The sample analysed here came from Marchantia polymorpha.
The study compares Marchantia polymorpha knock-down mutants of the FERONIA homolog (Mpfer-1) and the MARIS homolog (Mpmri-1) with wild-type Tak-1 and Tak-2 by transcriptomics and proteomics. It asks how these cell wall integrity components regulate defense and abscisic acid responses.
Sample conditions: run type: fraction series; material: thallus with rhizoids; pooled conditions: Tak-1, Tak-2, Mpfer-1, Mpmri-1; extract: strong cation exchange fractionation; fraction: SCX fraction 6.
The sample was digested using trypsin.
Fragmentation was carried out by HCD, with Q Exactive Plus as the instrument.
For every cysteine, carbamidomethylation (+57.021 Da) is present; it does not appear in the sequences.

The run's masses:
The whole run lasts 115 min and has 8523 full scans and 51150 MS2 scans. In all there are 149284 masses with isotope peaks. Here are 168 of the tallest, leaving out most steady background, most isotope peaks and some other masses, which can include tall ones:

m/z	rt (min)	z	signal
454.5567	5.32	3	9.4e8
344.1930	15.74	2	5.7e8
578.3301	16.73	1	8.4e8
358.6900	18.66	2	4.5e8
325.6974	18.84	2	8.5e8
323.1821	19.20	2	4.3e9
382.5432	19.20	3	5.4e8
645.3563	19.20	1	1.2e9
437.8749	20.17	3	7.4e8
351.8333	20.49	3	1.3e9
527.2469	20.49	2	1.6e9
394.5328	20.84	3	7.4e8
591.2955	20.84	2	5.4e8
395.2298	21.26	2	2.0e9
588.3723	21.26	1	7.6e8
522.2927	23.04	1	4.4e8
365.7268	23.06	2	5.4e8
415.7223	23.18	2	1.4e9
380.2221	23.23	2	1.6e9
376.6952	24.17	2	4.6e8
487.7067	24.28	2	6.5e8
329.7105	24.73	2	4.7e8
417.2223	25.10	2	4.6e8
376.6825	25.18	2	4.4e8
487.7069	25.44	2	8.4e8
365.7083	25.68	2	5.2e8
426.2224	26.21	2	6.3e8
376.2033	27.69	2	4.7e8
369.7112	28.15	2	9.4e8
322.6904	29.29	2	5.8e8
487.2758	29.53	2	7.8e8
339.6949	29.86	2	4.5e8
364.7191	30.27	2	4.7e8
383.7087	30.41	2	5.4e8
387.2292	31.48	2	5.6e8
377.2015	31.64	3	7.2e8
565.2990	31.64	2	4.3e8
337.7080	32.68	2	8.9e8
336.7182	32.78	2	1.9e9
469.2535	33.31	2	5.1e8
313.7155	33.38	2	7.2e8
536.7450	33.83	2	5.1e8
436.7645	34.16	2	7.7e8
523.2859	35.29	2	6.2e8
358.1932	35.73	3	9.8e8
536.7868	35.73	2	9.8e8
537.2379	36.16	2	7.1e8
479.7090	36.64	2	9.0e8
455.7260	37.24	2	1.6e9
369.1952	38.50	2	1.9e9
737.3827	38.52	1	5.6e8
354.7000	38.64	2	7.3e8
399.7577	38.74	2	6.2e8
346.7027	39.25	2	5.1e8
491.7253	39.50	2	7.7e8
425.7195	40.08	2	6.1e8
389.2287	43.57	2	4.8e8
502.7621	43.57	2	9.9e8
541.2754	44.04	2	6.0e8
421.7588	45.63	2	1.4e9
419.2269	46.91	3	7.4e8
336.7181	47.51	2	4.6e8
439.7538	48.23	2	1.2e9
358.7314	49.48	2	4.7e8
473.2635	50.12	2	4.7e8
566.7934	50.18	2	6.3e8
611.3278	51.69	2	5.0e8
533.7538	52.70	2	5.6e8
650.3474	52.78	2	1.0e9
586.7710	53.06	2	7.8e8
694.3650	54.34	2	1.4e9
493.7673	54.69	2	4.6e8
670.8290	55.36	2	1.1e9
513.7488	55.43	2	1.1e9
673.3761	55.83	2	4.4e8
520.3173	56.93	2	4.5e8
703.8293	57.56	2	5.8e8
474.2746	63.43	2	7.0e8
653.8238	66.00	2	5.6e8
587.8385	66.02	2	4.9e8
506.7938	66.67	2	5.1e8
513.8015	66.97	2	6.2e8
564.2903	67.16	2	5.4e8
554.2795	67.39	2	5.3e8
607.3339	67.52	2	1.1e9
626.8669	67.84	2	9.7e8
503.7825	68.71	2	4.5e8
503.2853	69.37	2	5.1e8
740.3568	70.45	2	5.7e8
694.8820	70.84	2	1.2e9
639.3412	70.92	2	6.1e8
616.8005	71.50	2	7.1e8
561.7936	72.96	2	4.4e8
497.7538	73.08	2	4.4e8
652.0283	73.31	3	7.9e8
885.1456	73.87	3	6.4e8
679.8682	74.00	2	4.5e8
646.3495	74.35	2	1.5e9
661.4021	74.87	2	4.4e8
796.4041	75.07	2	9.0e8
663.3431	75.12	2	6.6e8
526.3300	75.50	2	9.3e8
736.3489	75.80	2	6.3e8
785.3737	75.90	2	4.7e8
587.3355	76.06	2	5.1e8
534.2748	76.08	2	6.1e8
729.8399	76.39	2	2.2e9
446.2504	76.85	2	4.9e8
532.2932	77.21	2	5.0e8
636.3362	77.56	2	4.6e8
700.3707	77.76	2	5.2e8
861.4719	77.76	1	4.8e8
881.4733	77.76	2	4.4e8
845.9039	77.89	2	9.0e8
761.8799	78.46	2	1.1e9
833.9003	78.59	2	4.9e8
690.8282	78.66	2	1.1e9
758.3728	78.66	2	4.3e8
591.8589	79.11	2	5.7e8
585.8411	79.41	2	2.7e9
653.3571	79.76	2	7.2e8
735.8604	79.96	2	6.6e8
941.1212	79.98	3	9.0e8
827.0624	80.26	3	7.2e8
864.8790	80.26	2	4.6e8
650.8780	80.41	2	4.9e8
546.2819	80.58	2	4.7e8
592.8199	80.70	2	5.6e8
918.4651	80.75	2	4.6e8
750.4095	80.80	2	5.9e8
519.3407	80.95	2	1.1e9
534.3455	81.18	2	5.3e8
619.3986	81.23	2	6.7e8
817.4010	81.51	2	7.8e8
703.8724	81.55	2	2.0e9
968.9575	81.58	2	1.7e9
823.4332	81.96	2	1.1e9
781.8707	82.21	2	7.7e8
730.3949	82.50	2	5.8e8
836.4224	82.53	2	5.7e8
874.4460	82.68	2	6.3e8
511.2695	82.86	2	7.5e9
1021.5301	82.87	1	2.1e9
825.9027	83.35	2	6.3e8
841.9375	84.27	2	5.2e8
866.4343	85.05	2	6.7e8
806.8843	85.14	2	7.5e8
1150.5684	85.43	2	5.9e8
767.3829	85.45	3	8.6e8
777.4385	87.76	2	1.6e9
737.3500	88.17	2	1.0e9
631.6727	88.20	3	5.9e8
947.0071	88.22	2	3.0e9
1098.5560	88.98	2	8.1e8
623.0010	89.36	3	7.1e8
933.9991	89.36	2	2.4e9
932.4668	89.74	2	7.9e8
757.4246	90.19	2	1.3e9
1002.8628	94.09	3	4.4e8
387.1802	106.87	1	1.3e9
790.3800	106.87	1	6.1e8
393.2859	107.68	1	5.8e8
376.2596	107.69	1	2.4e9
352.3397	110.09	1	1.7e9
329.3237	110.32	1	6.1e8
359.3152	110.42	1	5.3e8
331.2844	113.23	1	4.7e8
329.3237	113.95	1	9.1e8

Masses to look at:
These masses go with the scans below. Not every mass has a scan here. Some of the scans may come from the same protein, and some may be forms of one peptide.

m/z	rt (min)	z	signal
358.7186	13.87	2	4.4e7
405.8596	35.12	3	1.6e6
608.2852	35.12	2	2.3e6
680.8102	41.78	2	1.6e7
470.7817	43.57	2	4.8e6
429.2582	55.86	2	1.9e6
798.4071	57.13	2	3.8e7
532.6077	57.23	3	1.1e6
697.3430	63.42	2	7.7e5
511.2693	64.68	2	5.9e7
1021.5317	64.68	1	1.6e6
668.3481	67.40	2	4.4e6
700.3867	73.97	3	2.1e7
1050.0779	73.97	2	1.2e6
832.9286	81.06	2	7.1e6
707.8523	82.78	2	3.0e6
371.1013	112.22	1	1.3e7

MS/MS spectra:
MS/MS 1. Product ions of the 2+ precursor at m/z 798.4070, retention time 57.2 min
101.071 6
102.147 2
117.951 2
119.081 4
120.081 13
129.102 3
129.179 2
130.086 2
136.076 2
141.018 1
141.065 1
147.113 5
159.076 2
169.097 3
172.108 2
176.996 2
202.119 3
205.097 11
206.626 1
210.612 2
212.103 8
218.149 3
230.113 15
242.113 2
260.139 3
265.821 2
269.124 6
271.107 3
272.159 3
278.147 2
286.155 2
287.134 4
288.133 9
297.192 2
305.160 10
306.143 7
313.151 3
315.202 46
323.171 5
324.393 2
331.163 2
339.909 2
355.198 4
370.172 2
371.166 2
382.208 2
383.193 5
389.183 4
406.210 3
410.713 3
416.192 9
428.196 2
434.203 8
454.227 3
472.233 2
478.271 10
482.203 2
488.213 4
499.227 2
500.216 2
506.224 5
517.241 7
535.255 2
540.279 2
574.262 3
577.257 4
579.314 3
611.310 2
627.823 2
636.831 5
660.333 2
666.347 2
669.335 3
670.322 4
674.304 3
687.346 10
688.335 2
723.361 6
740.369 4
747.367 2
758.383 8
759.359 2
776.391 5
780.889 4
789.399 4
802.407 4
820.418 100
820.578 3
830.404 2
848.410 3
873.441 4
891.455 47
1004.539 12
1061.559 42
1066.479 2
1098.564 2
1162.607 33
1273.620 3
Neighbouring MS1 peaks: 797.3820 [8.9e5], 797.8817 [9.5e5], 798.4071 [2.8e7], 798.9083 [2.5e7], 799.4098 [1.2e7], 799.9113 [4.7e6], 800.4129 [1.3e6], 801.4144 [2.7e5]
Plausible peptides:
  FGTQTGLAPGSTYPAK (confidence 0.99)
From: Legume lectin domain-containing protein (Mp_3g21190, A0AAF6B358)
Ions assigned: 101.071 -> Q immonium | 120.081 -> F immonium | 129.102 -> y1-H2O | 130.086 -> y1-NH3 | 136.076 -> Y immonium | 141.065 -> internal GT-H2O | 147.113 -> y1 | 159.076 -> internal GT | 169.097 -> internal AP | 202.119 -> internal TQ-CO | 205.097 -> b2 | 212.103 -> internal TQ-H2O | 218.149 -> y2 | 230.113 -> internal TQ | 242.113 -> internal PGS | 269.124 -> internal GTQ-H2O | 272.159 -> internal TGL | 278.147 -> a3 | 287.134 -> internal GTQ | 288.133 -> b3-H2O | 297.192 -> y3-H2O | 306.143 -> b3 | 313.151 -> internal APGS | 315.202 -> y3 | 331.163 -> internal TQT | 406.210 -> a4 | 410.713 -> y8++ | 416.192 -> b4-H2O | 434.203 -> b4 | 506.224 -> internal PGSTY | 517.241 -> b5-H2O | 535.255 -> b5 | 574.262 -> b6-H2O | 579.314 -> y5 | 636.831 -> y13-H2O++ | 666.347 -> y6 | 687.346 -> b7-H2O | 688.335 -> b7-NH3 | 723.361 -> y7 | 758.383 -> b8-H2O | 759.359 -> b8-NH3 | 776.391 -> b8 | 789.399 -> precursor-H2O++ | 802.407 -> y8-H2O | 820.418 -> y8 | 873.441 -> b9 | 891.455 -> y9 | 1004.539 -> y10 | 1061.559 -> y11 | 1162.607 -> y12

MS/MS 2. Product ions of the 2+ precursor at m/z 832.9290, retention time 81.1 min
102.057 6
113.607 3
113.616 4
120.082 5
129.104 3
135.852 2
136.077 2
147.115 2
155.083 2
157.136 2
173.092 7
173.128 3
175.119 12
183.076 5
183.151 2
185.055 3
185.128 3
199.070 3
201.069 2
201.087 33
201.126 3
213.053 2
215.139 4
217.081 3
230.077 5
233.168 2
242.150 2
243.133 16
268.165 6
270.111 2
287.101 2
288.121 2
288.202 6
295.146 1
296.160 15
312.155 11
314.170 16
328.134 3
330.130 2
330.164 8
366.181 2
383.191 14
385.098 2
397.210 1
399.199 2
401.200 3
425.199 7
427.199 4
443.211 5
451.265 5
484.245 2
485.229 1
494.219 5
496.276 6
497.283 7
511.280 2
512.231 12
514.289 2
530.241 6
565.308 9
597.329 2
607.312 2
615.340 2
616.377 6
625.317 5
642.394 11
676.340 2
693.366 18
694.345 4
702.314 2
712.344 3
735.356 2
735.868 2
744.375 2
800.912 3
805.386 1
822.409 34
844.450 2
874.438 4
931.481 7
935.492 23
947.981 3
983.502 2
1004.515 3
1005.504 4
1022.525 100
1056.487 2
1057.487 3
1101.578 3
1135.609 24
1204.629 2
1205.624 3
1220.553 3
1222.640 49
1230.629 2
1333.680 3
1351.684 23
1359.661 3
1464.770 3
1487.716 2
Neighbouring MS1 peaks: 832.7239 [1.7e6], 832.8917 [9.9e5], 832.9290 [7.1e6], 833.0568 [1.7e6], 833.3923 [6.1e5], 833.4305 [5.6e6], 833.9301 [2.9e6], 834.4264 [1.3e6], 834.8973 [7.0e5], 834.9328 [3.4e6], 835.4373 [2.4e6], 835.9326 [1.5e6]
Plausible peptides:
  EALESISLEQNYLR (confidence 0.99)
From: GOLD domain-containing protein (AXG93_3857s1310, A0A176W4F8)
Ions assigned: 102.057 -> a1 | 136.077 -> Y immonium | 173.092 -> a2 | 175.119 -> y1 | 183.076 -> b2-H2O | 185.128 -> internal AL | 199.070 -> internal ES-H2O | 201.087 -> b2 | 215.139 -> internal LE-CO | 217.081 -> internal ES | 243.133 -> internal LE | 288.202 -> y2 | 296.160 -> b3-H2O | 312.155 -> internal LES-H2O | 314.170 -> b3 | 330.164 -> internal LES | 401.200 -> internal ALES | 425.199 -> b4-H2O | 443.211 -> b4 | 451.265 -> y3 | 512.231 -> b5-H2O | 530.241 -> b5 | 565.308 -> y4 | 625.317 -> b6-H2O | 676.340 -> y11++ | 693.366 -> y5 | 712.344 -> b7-H2O | 805.386 -> y6-NH3 | 822.409 -> y6 | 935.492 -> y7 | 1004.515 -> y8-H2O | 1005.504 -> y8-NH3 | 1022.525 -> y8 | 1135.609 -> y9 | 1204.629 -> y10-H2O | 1205.624 -> y10-NH3 | 1222.640 -> y10 | 1333.680 -> y11-H2O | 1351.684 -> y11 | 1464.770 -> y12
Likely also present: DNGDEAFFIQEEGISSDPELRK, 3+, precursor 832.72. Ions: 230.077 -> b2 | 642.394 -> y5 | 844.450 -> y7 | 931.481 -> y8 | 1230.629 -> y11

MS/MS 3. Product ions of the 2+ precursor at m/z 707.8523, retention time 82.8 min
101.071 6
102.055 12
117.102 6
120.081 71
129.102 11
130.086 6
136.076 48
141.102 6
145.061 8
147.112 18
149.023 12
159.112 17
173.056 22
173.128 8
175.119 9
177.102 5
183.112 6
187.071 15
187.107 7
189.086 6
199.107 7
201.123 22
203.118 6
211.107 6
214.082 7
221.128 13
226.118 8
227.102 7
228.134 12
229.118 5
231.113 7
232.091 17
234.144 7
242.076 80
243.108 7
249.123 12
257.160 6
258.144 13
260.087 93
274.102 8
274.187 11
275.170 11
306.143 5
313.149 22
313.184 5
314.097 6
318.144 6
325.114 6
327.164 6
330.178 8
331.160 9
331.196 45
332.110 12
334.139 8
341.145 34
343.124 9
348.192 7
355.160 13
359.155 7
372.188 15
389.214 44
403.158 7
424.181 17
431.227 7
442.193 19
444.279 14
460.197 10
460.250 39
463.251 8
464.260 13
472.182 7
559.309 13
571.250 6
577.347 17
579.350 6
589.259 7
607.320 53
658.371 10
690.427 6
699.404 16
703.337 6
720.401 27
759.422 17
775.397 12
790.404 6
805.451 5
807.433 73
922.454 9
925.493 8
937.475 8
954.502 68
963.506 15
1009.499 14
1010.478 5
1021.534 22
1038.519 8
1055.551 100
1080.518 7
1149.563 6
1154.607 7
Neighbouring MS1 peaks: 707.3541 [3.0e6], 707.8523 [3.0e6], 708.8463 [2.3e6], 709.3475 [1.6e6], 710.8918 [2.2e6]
Plausible peptides:
  DGSVTFSLFANQK at M+1 (confidence 0.99)
From: Legume lectin domain-containing protein (Mp_3g21190, A0AAF6B358)
Ions assigned: 101.071 -> Q immonium | 120.081 -> F immonium | 129.102 -> y1-H2O | 130.086 -> y1-NH3 | 145.061 -> a2 | 147.112 -> y1 | 159.112 -> internal SV-CO | 173.056 -> b2 | 173.128 -> internal VT-CO | 183.112 -> internal VT-H2O | 187.107 -> internal SV | 201.123 -> internal VT | 221.128 -> internal TF-CO | 231.113 -> internal TF-H2O | 232.091 -> a3 | 242.076 -> b3-H2O | 243.108 -> internal NQ | 249.123 -> internal TF | 257.160 -> y2-H2O | 258.144 -> y2-NH3 | 260.087 -> b3 | 275.170 -> y2 | 330.178 -> internal VTF-H2O | 331.160 -> a4 | 341.145 -> b4-H2O | 348.192 -> internal VTF | 359.155 -> b4 | 372.188 -> y3-NH3 | 389.214 -> y3 | 442.193 -> b5-H2O | 460.197 -> b5 | 460.250 -> y4 | 589.259 -> b6-H2O | 607.320 -> y5 | 720.401 -> y6 | 790.404 -> y7-NH3 | 807.433 -> y7 | 937.475 -> y8-NH3 | 954.502 -> y8 | 1038.519 -> y9-NH3 | 1055.551 -> y9 | 1154.607 -> y10

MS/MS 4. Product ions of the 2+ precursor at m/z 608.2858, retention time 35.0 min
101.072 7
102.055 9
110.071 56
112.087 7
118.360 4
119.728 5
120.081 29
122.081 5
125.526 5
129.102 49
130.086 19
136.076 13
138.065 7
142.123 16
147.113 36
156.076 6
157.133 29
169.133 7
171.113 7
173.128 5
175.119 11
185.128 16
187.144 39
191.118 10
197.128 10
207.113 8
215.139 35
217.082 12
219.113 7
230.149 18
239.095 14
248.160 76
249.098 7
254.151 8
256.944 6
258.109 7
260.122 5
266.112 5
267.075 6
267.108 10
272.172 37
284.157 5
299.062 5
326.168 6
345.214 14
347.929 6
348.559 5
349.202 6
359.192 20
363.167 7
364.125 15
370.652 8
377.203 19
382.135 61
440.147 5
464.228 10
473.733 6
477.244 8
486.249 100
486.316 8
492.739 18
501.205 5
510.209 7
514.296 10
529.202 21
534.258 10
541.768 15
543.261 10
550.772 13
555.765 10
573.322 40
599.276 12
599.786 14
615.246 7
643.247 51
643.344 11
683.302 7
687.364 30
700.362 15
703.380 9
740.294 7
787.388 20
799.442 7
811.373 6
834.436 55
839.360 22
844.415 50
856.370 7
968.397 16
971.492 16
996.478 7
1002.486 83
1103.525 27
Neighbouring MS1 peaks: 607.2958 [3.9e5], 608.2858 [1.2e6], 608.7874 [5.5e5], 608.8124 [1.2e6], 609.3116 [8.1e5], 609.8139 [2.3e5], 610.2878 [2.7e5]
Plausible peptides:
  DEHFNPVETK (confidence 0.99)
From: GOLD domain-containing protein (AXG93_3857s1310, A0A176W4F8)
Ions assigned: 102.055 -> E immonium | 110.071 -> H immonium | 120.081 -> F immonium | 129.102 -> y1-H2O | 130.086 -> y1-NH3 | 147.113 -> y1 | 169.133 -> internal PV-CO | 197.128 -> internal PV | 217.082 -> a2 | 230.149 -> y2-H2O | 248.160 -> y2 | 249.098 -> internal EH-H2O | 267.108 -> internal EH | 326.168 -> internal PVE | 359.192 -> y3-H2O | 364.125 -> b3-H2O | 370.652 -> b6++ | 377.203 -> y3 | 382.135 -> b3 | 477.244 -> y8-H2O++ | 486.249 -> y8++ | 501.205 -> a4 | 529.202 -> b4 | 541.768 -> y9-H2O++ | 550.772 -> y9++ | 573.322 -> y5 | 599.276 -> precursor-H2O++ | 615.246 -> a5 | 643.247 -> b5 | 687.364 -> y6 | 740.294 -> b6 | 811.373 -> a7 | 834.436 -> y7 | 839.360 -> b7 | 968.397 -> b8 | 971.492 -> y8
Likely also present: ITGTGSGELEPR, 2+, precursor 608.81. Ions: 175.119 -> y1 | 215.139 -> b2 | 272.172 -> y2 | 514.296 -> y4 | 700.362 -> y6 | 787.388 -> y7 | 844.415 -> y8 | 1002.486 -> y10 | 1103.525 -> y11

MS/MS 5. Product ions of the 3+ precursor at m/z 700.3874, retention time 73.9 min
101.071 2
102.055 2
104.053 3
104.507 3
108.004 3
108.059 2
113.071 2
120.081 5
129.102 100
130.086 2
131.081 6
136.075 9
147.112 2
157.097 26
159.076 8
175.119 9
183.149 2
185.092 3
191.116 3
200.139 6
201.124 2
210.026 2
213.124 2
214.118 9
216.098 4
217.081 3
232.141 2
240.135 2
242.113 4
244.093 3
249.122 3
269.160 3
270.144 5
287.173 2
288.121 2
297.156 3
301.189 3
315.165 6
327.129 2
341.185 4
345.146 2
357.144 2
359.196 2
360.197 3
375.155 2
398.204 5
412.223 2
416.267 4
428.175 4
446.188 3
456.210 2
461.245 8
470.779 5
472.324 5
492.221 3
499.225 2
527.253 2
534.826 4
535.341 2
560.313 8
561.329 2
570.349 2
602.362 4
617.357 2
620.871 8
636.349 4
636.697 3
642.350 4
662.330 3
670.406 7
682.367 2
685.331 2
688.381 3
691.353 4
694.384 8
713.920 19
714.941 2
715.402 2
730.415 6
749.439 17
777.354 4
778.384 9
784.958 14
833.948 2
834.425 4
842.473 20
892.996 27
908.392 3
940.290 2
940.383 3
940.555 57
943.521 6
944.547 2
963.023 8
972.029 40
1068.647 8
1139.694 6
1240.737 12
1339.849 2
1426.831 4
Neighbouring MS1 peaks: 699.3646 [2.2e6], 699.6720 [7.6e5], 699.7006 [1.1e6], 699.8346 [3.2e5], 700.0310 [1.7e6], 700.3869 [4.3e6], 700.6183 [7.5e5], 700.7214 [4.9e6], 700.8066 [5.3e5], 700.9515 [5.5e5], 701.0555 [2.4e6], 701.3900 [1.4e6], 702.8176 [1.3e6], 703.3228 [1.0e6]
Plausible peptides:
  GVGTTDAASVTAKPIQSVLQR (confidence 0.99)
From: Legume lectin domain-containing protein (Mp_3g21190, A0AAF6B358)
Ions assigned: 101.071 -> Q immonium | 129.102 -> a2 | 131.081 -> internal GT-CO | 157.097 -> b2 | 159.076 -> internal GT | 175.119 -> y1 | 200.139 -> internal AK | 201.124 -> internal VT | 214.118 -> b3 | 216.098 -> internal QS | 217.081 -> internal TD | 287.173 -> a4 | 297.156 -> b4-H2O | 301.189 -> internal TAK | 315.165 -> b4 | 398.204 -> b5-H2O | 470.779 -> y8++ | 534.826 -> y9++ | 570.349 -> y10++ | 602.362 -> y5 | 620.871 -> y11++ | 670.406 -> y12++ | 694.384 -> precursor-H2O+++ | 713.920 -> y13++ | 730.415 -> y6 | 749.439 -> y14++ | 784.958 -> y15++ | 842.473 -> y16++ | 892.996 -> y17++ | 940.555 -> y8 | 943.521 -> y18++ | 963.023 -> b20++ | 972.029 -> y19++ | 1068.647 -> y9 | 1139.694 -> y10 | 1240.737 -> y11 | 1426.831 -> y13

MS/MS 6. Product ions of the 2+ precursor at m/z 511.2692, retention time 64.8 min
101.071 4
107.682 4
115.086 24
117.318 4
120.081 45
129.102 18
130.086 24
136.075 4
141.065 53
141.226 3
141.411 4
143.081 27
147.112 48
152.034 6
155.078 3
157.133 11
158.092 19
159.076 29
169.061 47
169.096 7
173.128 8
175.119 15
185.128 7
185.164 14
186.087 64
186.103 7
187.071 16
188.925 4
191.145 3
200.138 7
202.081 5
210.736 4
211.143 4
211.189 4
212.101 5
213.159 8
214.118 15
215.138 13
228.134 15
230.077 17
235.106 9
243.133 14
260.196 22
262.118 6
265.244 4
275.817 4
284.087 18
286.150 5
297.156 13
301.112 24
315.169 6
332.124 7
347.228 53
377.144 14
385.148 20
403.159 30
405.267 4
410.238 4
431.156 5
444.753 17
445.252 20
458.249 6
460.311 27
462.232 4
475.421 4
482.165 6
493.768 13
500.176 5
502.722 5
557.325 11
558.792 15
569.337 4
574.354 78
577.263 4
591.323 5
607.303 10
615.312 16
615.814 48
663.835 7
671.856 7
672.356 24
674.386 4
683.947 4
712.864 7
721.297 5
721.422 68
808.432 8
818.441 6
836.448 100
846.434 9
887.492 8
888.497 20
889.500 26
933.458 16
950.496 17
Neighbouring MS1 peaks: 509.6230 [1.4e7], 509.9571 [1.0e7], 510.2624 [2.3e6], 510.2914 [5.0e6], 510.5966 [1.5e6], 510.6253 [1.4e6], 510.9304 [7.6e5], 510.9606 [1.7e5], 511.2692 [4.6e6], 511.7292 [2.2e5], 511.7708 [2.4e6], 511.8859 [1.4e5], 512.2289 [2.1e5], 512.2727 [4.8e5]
Plausible peptides:
  ANDFNLSLK (confidence 0.99)
From: Legume lectin domain-containing protein (Mp_3g21190, A0AAF6B358)
Ions assigned: 120.081 -> F immonium | 129.102 -> y1-H2O | 130.086 -> y1-NH3 | 147.112 -> y1 | 158.092 -> a2 | 169.061 -> b2-NH3 | 186.087 -> b2 | 200.138 -> internal NL-CO | 202.081 -> internal ND-CO | 228.134 -> internal NL | 230.077 -> internal ND | 260.196 -> y2 | 262.118 -> internal FN | 284.087 -> b3-NH3 | 301.112 -> b3 | 347.228 -> y3 | 377.144 -> internal NDF | 431.156 -> b4-NH3 | 460.311 -> y4 | 462.232 -> internal FNLS | 557.325 -> y5-NH3 | 574.354 -> y5 | 721.422 -> y6 | 818.441 -> y7-H2O | 836.448 -> y7 | 933.458 -> y8-NH3 | 950.496 -> y8

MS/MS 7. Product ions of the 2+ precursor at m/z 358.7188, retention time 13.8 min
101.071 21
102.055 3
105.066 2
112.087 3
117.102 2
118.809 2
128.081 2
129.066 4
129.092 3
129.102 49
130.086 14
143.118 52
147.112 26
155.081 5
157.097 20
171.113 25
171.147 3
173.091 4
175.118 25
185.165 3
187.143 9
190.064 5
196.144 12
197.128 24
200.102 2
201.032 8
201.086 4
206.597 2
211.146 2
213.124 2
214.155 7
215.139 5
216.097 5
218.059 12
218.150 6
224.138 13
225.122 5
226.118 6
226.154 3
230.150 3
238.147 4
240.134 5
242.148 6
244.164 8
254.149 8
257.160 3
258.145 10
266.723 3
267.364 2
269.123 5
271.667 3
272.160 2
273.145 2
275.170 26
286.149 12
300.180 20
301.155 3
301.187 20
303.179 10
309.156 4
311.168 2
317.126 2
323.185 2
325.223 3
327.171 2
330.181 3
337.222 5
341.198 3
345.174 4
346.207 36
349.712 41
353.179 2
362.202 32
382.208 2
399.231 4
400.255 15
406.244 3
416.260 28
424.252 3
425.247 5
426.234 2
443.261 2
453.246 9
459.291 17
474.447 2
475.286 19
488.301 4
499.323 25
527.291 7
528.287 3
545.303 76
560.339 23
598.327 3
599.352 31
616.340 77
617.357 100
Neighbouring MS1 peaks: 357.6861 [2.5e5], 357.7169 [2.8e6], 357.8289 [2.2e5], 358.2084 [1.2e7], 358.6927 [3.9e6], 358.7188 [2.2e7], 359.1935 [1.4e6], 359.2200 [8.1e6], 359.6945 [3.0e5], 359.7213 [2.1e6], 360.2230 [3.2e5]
Plausible peptides:
  VGTLAGAK (confidence 0.99)
From: Legume lectin domain-containing protein (Mp_3g21190, A0AAF6B358)
Ions assigned: 129.102 -> a2 | 130.086 -> y1-NH3 | 147.112 -> y1 | 157.097 -> b2 | 200.102 -> internal AGA | 218.150 -> y2 | 230.150 -> y5++ | 240.134 -> b3-H2O | 242.148 -> internal LAG | 257.160 -> y3-H2O | 258.145 -> b3 | 271.667 -> y6-H2O++ | 272.160 -> y6-NH3++ | 275.170 -> y3 | 300.180 -> y7-H2O++ | 346.207 -> y4 | 349.712 -> precursor-H2O++ | 424.252 -> b5-H2O | 459.291 -> y5 | 560.339 -> y6 | 599.352 -> y7-H2O | 617.357 -> y7

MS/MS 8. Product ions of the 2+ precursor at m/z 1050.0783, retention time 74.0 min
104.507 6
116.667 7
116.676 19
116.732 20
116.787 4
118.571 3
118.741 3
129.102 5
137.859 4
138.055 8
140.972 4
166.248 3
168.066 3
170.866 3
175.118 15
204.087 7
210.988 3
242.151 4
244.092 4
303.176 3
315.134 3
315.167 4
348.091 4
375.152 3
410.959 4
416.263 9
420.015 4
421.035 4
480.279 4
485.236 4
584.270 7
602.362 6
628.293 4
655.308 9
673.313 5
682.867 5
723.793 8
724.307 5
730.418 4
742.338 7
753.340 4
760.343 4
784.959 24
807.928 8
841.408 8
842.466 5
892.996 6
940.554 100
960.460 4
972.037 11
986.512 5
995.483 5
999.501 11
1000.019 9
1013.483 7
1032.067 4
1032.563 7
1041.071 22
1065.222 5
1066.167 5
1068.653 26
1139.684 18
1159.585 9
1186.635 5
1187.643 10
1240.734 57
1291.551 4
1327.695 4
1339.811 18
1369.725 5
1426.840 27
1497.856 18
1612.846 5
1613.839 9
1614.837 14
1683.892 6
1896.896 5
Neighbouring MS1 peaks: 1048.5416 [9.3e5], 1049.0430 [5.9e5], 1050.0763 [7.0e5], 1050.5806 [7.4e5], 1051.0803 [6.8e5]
Same neutral mass as scan 5, at another charge and at about the same time. Recurring here: that scan's y9, y10, y11, y13, y15++, y16++, y17++ and y19++.
Plausible peptides:
  GVGTTDAASVTAKPIQSVLQR (confidence 0.99)
From: Legume lectin domain-containing protein (Mp_3g21190, A0AAF6B358)
Ions assigned: 129.102 -> a2 | 175.118 -> y1 | 242.151 -> internal IQ | 303.176 -> y2 | 315.167 -> b4 | 375.152 -> internal GTTD | 416.263 -> y3 | 584.270 -> b7-H2O | 602.362 -> y5 | 655.308 -> b8-H2O | 673.313 -> b8 | 730.418 -> y6 | 742.338 -> b9-H2O | 760.343 -> b9 | 784.959 -> y15++ | 841.408 -> b10-H2O | 842.466 -> y16++ | 892.996 -> y17++ | 940.554 -> y8 | 960.460 -> b11 | 972.037 -> y19++ | 1013.483 -> b12-H2O | 1041.071 -> precursor-H2O++ | 1068.653 -> y9 | 1139.684 -> y10 | 1159.585 -> b13 | 1240.734 -> y11 | 1339.811 -> y12 | 1369.725 -> b15 | 1426.840 -> y13 | 1497.856 -> y14 | 1683.892 -> b18

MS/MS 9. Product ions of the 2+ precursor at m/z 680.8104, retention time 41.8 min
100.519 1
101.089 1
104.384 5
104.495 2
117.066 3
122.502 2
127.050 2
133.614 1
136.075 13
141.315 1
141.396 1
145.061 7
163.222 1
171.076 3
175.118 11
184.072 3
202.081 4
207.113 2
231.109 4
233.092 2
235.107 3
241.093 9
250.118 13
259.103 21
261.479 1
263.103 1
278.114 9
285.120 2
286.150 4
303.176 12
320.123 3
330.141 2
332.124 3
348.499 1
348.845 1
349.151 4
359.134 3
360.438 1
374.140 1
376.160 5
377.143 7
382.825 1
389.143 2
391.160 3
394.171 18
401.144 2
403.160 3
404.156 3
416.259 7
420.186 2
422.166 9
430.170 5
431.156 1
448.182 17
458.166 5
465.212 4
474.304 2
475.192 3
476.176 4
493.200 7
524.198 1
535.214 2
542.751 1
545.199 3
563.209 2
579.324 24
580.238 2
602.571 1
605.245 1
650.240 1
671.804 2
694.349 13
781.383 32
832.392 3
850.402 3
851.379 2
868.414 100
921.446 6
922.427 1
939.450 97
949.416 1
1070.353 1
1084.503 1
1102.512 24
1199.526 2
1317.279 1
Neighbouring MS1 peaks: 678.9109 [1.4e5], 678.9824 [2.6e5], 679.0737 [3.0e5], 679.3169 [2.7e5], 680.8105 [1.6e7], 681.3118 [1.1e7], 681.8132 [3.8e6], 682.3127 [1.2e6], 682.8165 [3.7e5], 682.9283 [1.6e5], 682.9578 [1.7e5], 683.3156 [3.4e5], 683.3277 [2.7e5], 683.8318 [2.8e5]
Plausible peptides:
  GSNYASSDYIQR (confidence 0.99)
From: Legume lectin domain-containing protein (Mp_3g21190, A0AAF6B358)
Ions assigned: 117.066 -> a2 | 127.050 -> b2-H2O | 136.075 -> Y immonium | 145.061 -> b2 | 175.118 -> y1 | 184.072 -> internal SN-H2O | 202.081 -> internal SN | 207.113 -> internal YA-CO | 231.109 -> a3 | 235.107 -> internal YA | 241.093 -> b3-H2O | 250.118 -> internal NY-CO | 259.103 -> b3 | 278.114 -> internal NY | 286.150 -> y2-NH3 | 303.176 -> y2 | 349.151 -> internal NYA | 394.171 -> a4 | 404.156 -> b4-H2O | 416.259 -> y3 | 422.166 -> b4 | 475.192 -> b5-H2O | 476.176 -> b5-NH3 | 493.200 -> b5 | 542.751 -> y9-H2O++ | 563.209 -> b6-NH3 | 579.324 -> y4 | 580.238 -> b6 | 650.240 -> b7-NH3 | 671.804 -> precursor-H2O++ | 694.349 -> y5 | 781.383 -> y6 | 850.402 -> y7-H2O | 851.379 -> y7-NH3 | 868.414 -> y7 | 921.446 -> y8-H2O | 922.427 -> y8-NH3 | 939.450 -> y8 | 1084.503 -> y9-H2O | 1102.512 -> y9 | 1199.526 -> y10-NH3

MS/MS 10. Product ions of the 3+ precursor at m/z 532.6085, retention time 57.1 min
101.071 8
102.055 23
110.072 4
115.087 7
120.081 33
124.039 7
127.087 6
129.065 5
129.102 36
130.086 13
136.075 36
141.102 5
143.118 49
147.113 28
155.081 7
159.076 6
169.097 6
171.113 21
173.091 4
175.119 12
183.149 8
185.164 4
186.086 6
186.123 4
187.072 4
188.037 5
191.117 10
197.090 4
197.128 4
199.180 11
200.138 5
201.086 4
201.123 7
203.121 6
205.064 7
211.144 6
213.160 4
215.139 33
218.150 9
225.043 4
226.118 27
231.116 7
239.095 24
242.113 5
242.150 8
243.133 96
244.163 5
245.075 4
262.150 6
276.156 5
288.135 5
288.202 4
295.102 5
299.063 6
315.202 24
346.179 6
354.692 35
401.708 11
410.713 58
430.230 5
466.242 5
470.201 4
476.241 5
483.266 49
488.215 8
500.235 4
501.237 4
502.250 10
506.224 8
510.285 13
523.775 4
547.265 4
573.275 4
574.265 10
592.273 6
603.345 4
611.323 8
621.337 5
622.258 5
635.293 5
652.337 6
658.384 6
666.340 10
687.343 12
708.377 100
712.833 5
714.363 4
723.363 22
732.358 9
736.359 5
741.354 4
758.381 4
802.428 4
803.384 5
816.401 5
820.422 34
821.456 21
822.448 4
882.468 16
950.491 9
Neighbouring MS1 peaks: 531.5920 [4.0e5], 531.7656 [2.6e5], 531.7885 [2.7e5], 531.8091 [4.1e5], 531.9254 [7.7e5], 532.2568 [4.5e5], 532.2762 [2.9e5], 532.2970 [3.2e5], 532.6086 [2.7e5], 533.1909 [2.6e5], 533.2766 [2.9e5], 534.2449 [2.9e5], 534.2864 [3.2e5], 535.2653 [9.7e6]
Same neutral mass as scan 1, in a different charge state and at about the same time. Recurring here: that scan's y1, y2, y3, y6, y7, y8 and y8++.
Plausible peptides:
  FGTQTGLAPGSTYPAK (confidence 0.90)
From: Legume lectin domain-containing protein (Mp_3g21190, A0AAF6B358)
Ions assigned: 101.071 -> Q immonium | 120.081 -> F immonium | 129.102 -> y1-H2O | 130.086 -> y1-NH3 | 136.075 -> Y immonium | 147.113 -> y1 | 200.138 -> y2-H2O | 201.123 -> y2-NH3 | 218.150 -> y2 | 226.118 -> internal APG | 242.113 -> internal PGS | 242.150 -> internal GLA | 288.135 -> b3-H2O | 315.202 -> y3 | 401.708 -> y8-H2O++ | 410.713 -> y8++ | 506.224 -> internal PGSTY | 574.265 -> b6-H2O | 592.273 -> b6 | 666.340 -> y6 | 687.343 -> b7-H2O | 723.363 -> y7 | 758.381 -> b8-H2O | 803.384 -> y8-NH3 | 820.422 -> y8

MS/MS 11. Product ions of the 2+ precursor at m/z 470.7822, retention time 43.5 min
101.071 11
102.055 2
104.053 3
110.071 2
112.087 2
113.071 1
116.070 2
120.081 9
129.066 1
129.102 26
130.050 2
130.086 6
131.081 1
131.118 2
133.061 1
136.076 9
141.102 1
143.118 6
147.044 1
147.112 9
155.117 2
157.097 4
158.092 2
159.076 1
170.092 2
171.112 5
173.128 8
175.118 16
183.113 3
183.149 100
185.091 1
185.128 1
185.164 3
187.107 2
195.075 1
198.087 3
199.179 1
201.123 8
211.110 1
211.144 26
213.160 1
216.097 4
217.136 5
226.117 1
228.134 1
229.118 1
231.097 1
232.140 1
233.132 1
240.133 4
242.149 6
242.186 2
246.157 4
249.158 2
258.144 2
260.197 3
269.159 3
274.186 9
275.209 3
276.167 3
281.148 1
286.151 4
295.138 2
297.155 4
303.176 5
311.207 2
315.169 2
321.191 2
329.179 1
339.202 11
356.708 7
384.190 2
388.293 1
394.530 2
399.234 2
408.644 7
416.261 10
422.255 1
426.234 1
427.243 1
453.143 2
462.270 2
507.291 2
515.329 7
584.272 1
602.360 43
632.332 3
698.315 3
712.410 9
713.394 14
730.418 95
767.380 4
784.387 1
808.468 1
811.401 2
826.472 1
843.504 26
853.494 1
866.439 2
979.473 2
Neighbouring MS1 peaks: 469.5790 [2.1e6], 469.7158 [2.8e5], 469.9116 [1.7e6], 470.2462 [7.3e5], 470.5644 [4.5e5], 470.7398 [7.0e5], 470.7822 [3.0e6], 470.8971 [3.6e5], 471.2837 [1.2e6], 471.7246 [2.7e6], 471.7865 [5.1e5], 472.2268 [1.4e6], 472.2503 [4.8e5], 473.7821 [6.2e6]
Compared with scan 5, the neutral mass is about 1158.59 Da lighter. Recurring here: that scan's y1, y5 and y6.
Plausible peptides:
  PIQSVLQR (confidence 0.99)
From: Legume lectin domain-containing protein (Mp_3g21190, A0AAF6B358)
Ions assigned: 101.071 -> Q immonium | 112.087 -> R-NH3 immonium | 158.092 -> y1-NH3 | 175.118 -> y1 | 183.149 -> a2 | 185.164 -> internal VL-CO | 187.107 -> internal SV | 198.087 -> internal QS-H2O | 211.144 -> b2 | 213.160 -> internal VL | 216.097 -> internal QS | 242.149 -> internal IQ | 286.151 -> y2-NH3 | 303.176 -> y2 | 311.207 -> a3 | 321.191 -> b3-H2O | 329.179 -> internal IQS | 339.202 -> b3 | 356.708 -> y6-H2O++ | 399.234 -> y3-NH3 | 416.261 -> y3 | 422.255 -> y7++ | 426.234 -> b4 | 462.270 -> precursor-NH3++ | 507.291 -> b5-H2O | 515.329 -> y4 | 602.360 -> y5 | 712.410 -> y6-H2O | 713.394 -> y6-NH3 | 730.418 -> y6 | 826.472 -> y7-NH3 | 843.504 -> y7

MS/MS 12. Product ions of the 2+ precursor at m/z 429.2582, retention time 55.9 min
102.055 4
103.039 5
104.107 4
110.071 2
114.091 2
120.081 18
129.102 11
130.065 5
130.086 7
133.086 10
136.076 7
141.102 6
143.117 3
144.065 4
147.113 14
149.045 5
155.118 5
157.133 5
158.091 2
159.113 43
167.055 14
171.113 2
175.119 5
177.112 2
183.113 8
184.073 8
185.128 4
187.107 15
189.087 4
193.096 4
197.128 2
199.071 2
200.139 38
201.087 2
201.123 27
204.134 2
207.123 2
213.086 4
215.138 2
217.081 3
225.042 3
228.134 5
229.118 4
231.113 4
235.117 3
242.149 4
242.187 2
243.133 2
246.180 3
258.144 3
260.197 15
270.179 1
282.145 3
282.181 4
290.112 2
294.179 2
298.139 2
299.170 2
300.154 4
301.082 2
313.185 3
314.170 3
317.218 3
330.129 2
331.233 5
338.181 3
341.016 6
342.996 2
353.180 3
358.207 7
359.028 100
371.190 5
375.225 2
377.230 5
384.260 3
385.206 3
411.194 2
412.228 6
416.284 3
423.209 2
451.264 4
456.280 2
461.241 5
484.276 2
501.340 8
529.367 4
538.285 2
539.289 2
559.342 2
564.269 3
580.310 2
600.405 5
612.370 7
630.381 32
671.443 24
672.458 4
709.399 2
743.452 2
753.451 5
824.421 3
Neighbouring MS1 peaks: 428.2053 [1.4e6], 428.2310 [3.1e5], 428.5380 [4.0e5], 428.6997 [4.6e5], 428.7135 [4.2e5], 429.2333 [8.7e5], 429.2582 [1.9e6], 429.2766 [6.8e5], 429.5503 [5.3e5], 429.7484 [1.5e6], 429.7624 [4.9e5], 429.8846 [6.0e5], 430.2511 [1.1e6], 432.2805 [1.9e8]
Plausible peptides:
  NIEGLALK (confidence 0.90)
From: Hikeshi-like N-terminal domain-containing protein (AXG93_3818s1230, A0A176VJL2)
Ions assigned: 102.055 -> E immonium | 129.102 -> y1-H2O | 130.086 -> y1-NH3 | 147.113 -> y1 | 200.139 -> a2 | 228.134 -> b2 | 242.149 -> internal GLA | 242.187 -> y2-H2O | 260.197 -> y2 | 282.145 -> internal IEG-H2O | 300.154 -> internal IEG | 331.233 -> y3 | 371.190 -> internal EGLA | 501.340 -> y5 | 580.310 -> b6-H2O | 612.370 -> y6-H2O | 630.381 -> y6
Likely also present: SVAAIGVLK, 2+, precursor 429.28. Ions: 187.107 -> b2 | 258.144 -> b3 | 416.284 -> y4 | 529.367 -> y5 | 600.405 -> y6 | 671.443 -> y7

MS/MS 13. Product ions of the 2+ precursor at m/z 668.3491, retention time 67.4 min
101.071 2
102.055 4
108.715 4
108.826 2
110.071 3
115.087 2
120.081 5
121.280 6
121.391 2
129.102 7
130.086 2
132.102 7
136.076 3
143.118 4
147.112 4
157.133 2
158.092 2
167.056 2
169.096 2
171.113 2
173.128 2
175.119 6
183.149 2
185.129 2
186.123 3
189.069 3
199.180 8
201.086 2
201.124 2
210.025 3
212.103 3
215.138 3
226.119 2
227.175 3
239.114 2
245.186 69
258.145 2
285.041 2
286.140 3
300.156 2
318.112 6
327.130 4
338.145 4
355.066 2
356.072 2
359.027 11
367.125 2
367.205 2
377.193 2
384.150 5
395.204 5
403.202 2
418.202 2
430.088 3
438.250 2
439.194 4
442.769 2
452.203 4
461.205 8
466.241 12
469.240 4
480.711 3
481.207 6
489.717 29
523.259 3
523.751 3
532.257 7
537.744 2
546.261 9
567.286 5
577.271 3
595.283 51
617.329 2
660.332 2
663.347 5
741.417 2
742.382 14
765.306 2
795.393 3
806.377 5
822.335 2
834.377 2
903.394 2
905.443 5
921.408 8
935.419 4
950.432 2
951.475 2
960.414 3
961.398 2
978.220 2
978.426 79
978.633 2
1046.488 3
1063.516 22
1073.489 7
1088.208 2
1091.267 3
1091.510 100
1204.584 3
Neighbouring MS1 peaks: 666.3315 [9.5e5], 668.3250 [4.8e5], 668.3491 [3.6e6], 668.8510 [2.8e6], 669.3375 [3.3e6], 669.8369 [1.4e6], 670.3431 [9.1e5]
Plausible peptides:
  GVTHAEPNDGIII (confidence 0.99)
From: Sodium/hydrogen exchanger (AXG93_2646s1200, A0A176W4R3)
Ions assigned: 102.055 -> E immonium | 110.071 -> H immonium | 129.102 -> a2 | 132.102 -> y1 | 143.118 -> internal GI-CO | 171.113 -> internal GI | 173.128 -> internal VT-CO | 201.086 -> internal AE | 201.124 -> internal VT | 212.103 -> internal PN | 227.175 -> y2-H2O | 239.114 -> internal TH | 245.186 -> y2 | 258.145 -> b3 | 286.140 -> internal DGI | 327.130 -> internal PND | 338.145 -> internal HAE | 377.193 -> b4-H2O | 384.150 -> internal PNDG | 395.204 -> b4 | 439.194 -> internal THAE | 452.203 -> b9-H2O++ | 461.205 -> b9++ | 466.241 -> b5 | 480.711 -> b10-H2O++ | 481.207 -> b10-NH3++ | 489.717 -> b10++ | 537.744 -> b11-NH3++ | 546.261 -> b11++ | 567.286 -> a6 | 577.271 -> b6-H2O | 595.283 -> b6 | 741.417 -> y7 | 806.377 -> b8 | 903.394 -> b9-H2O | 921.408 -> b9 | 950.432 -> a10 | 960.414 -> b10-H2O | 961.398 -> b10-NH3 | 978.426 -> b10 | 1063.516 -> a11 | 1091.510 -> b11 | 1204.584 -> b12

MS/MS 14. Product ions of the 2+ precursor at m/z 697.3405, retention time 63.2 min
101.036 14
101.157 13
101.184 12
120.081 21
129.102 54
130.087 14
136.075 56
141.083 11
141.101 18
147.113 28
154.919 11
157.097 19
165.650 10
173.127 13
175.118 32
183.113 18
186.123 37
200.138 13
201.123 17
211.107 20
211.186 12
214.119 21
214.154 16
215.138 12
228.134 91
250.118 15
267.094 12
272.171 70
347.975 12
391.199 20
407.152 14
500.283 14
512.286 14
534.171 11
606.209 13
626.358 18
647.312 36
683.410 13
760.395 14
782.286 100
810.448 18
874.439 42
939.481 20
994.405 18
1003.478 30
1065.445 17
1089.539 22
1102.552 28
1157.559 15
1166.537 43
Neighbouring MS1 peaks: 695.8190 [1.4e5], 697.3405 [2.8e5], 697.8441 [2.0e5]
Plausible peptides:
  INYENIM[Oxidation]EVPR (confidence 0.99)
From: Large ribosomal subunit protein uL5m (RPL5, P26860)
Ions assigned: 136.075 -> Y immonium | 175.118 -> y1 | 200.138 -> a2 | 211.107 -> b2-NH3 | 228.134 -> b2 | 272.171 -> y2 | 391.199 -> b3 | 407.152 -> internal NYE | 500.283 -> y4 | 647.312 -> y5 | 760.395 -> y6 | 810.448 -> y7-CH4SO | 874.439 -> y7 | 939.481 -> y8-CH4SO | 1003.478 -> y8 | 1102.552 -> y9-CH4SO | 1166.537 -> y9

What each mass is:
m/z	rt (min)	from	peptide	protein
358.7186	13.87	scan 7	VGTLAGAK	Legume lectin domain-containing protein (A0AAF6B358)
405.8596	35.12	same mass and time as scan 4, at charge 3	DEHFNPVETK	GOLD domain-containing protein (A0A176W4F8)
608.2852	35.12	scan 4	DEHFNPVETK	GOLD domain-containing protein (A0A176W4F8)
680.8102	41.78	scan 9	GSNYASSDYIQR	Legume lectin domain-containing protein (A0AAF6B358)
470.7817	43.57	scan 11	PIQSVLQR	Legume lectin domain-containing protein (A0AAF6B358)
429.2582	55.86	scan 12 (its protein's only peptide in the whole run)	NIEGLALK	Hikeshi-like N-terminal domain-containing protein (A0A176VJL2) (rests on one peptide)
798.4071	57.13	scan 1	FGTQTGLAPGSTYPAK	Legume lectin domain-containing protein (A0AAF6B358)
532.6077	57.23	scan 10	FGTQTGLAPGSTYPAK	Legume lectin domain-containing protein (A0AAF6B358)
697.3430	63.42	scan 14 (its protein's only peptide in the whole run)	INYENIM[Oxidation]EVPR	RPL5 (rests on one peptide)
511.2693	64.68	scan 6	ANDFNLSLK	Legume lectin domain-containing protein (A0AAF6B358)
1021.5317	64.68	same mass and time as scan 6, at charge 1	ANDFNLSLK	Legume lectin domain-containing protein (A0AAF6B358)
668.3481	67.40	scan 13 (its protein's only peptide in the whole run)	GVTHAEPNDGIII	Sodium/hydrogen exchanger (A0A176W4R3) (rests on one peptide)
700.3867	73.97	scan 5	GVGTTDAASVTAKPIQSVLQR	Legume lectin domain-containing protein (A0AAF6B358)
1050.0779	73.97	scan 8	GVGTTDAASVTAKPIQSVLQR	Legume lectin domain-containing protein (A0AAF6B358)
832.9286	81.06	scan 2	EALESISLEQNYLR	GOLD domain-containing protein (A0A176W4F8)
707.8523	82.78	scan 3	DGSVTFSLFANQK at M+1	Legume lectin domain-containing protein (A0AAF6B358)
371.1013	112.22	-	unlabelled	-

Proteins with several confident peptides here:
- Scans 1, 3, 5, 6, 7, 8, 9, 10 and 11: 7 peptides of Legume lectin domain-containing protein (Mp_3g21190, A0AAF6B358). These scans cover residues 27-35, 98-139 and 155-182 of its 228 residues.
- Scans 2 and 4: 2 peptides of GOLD domain-containing protein (AXG93_3857s1310, A0A176W4F8). These scans cover residues 140-149 and 155-168 of its 220 residues.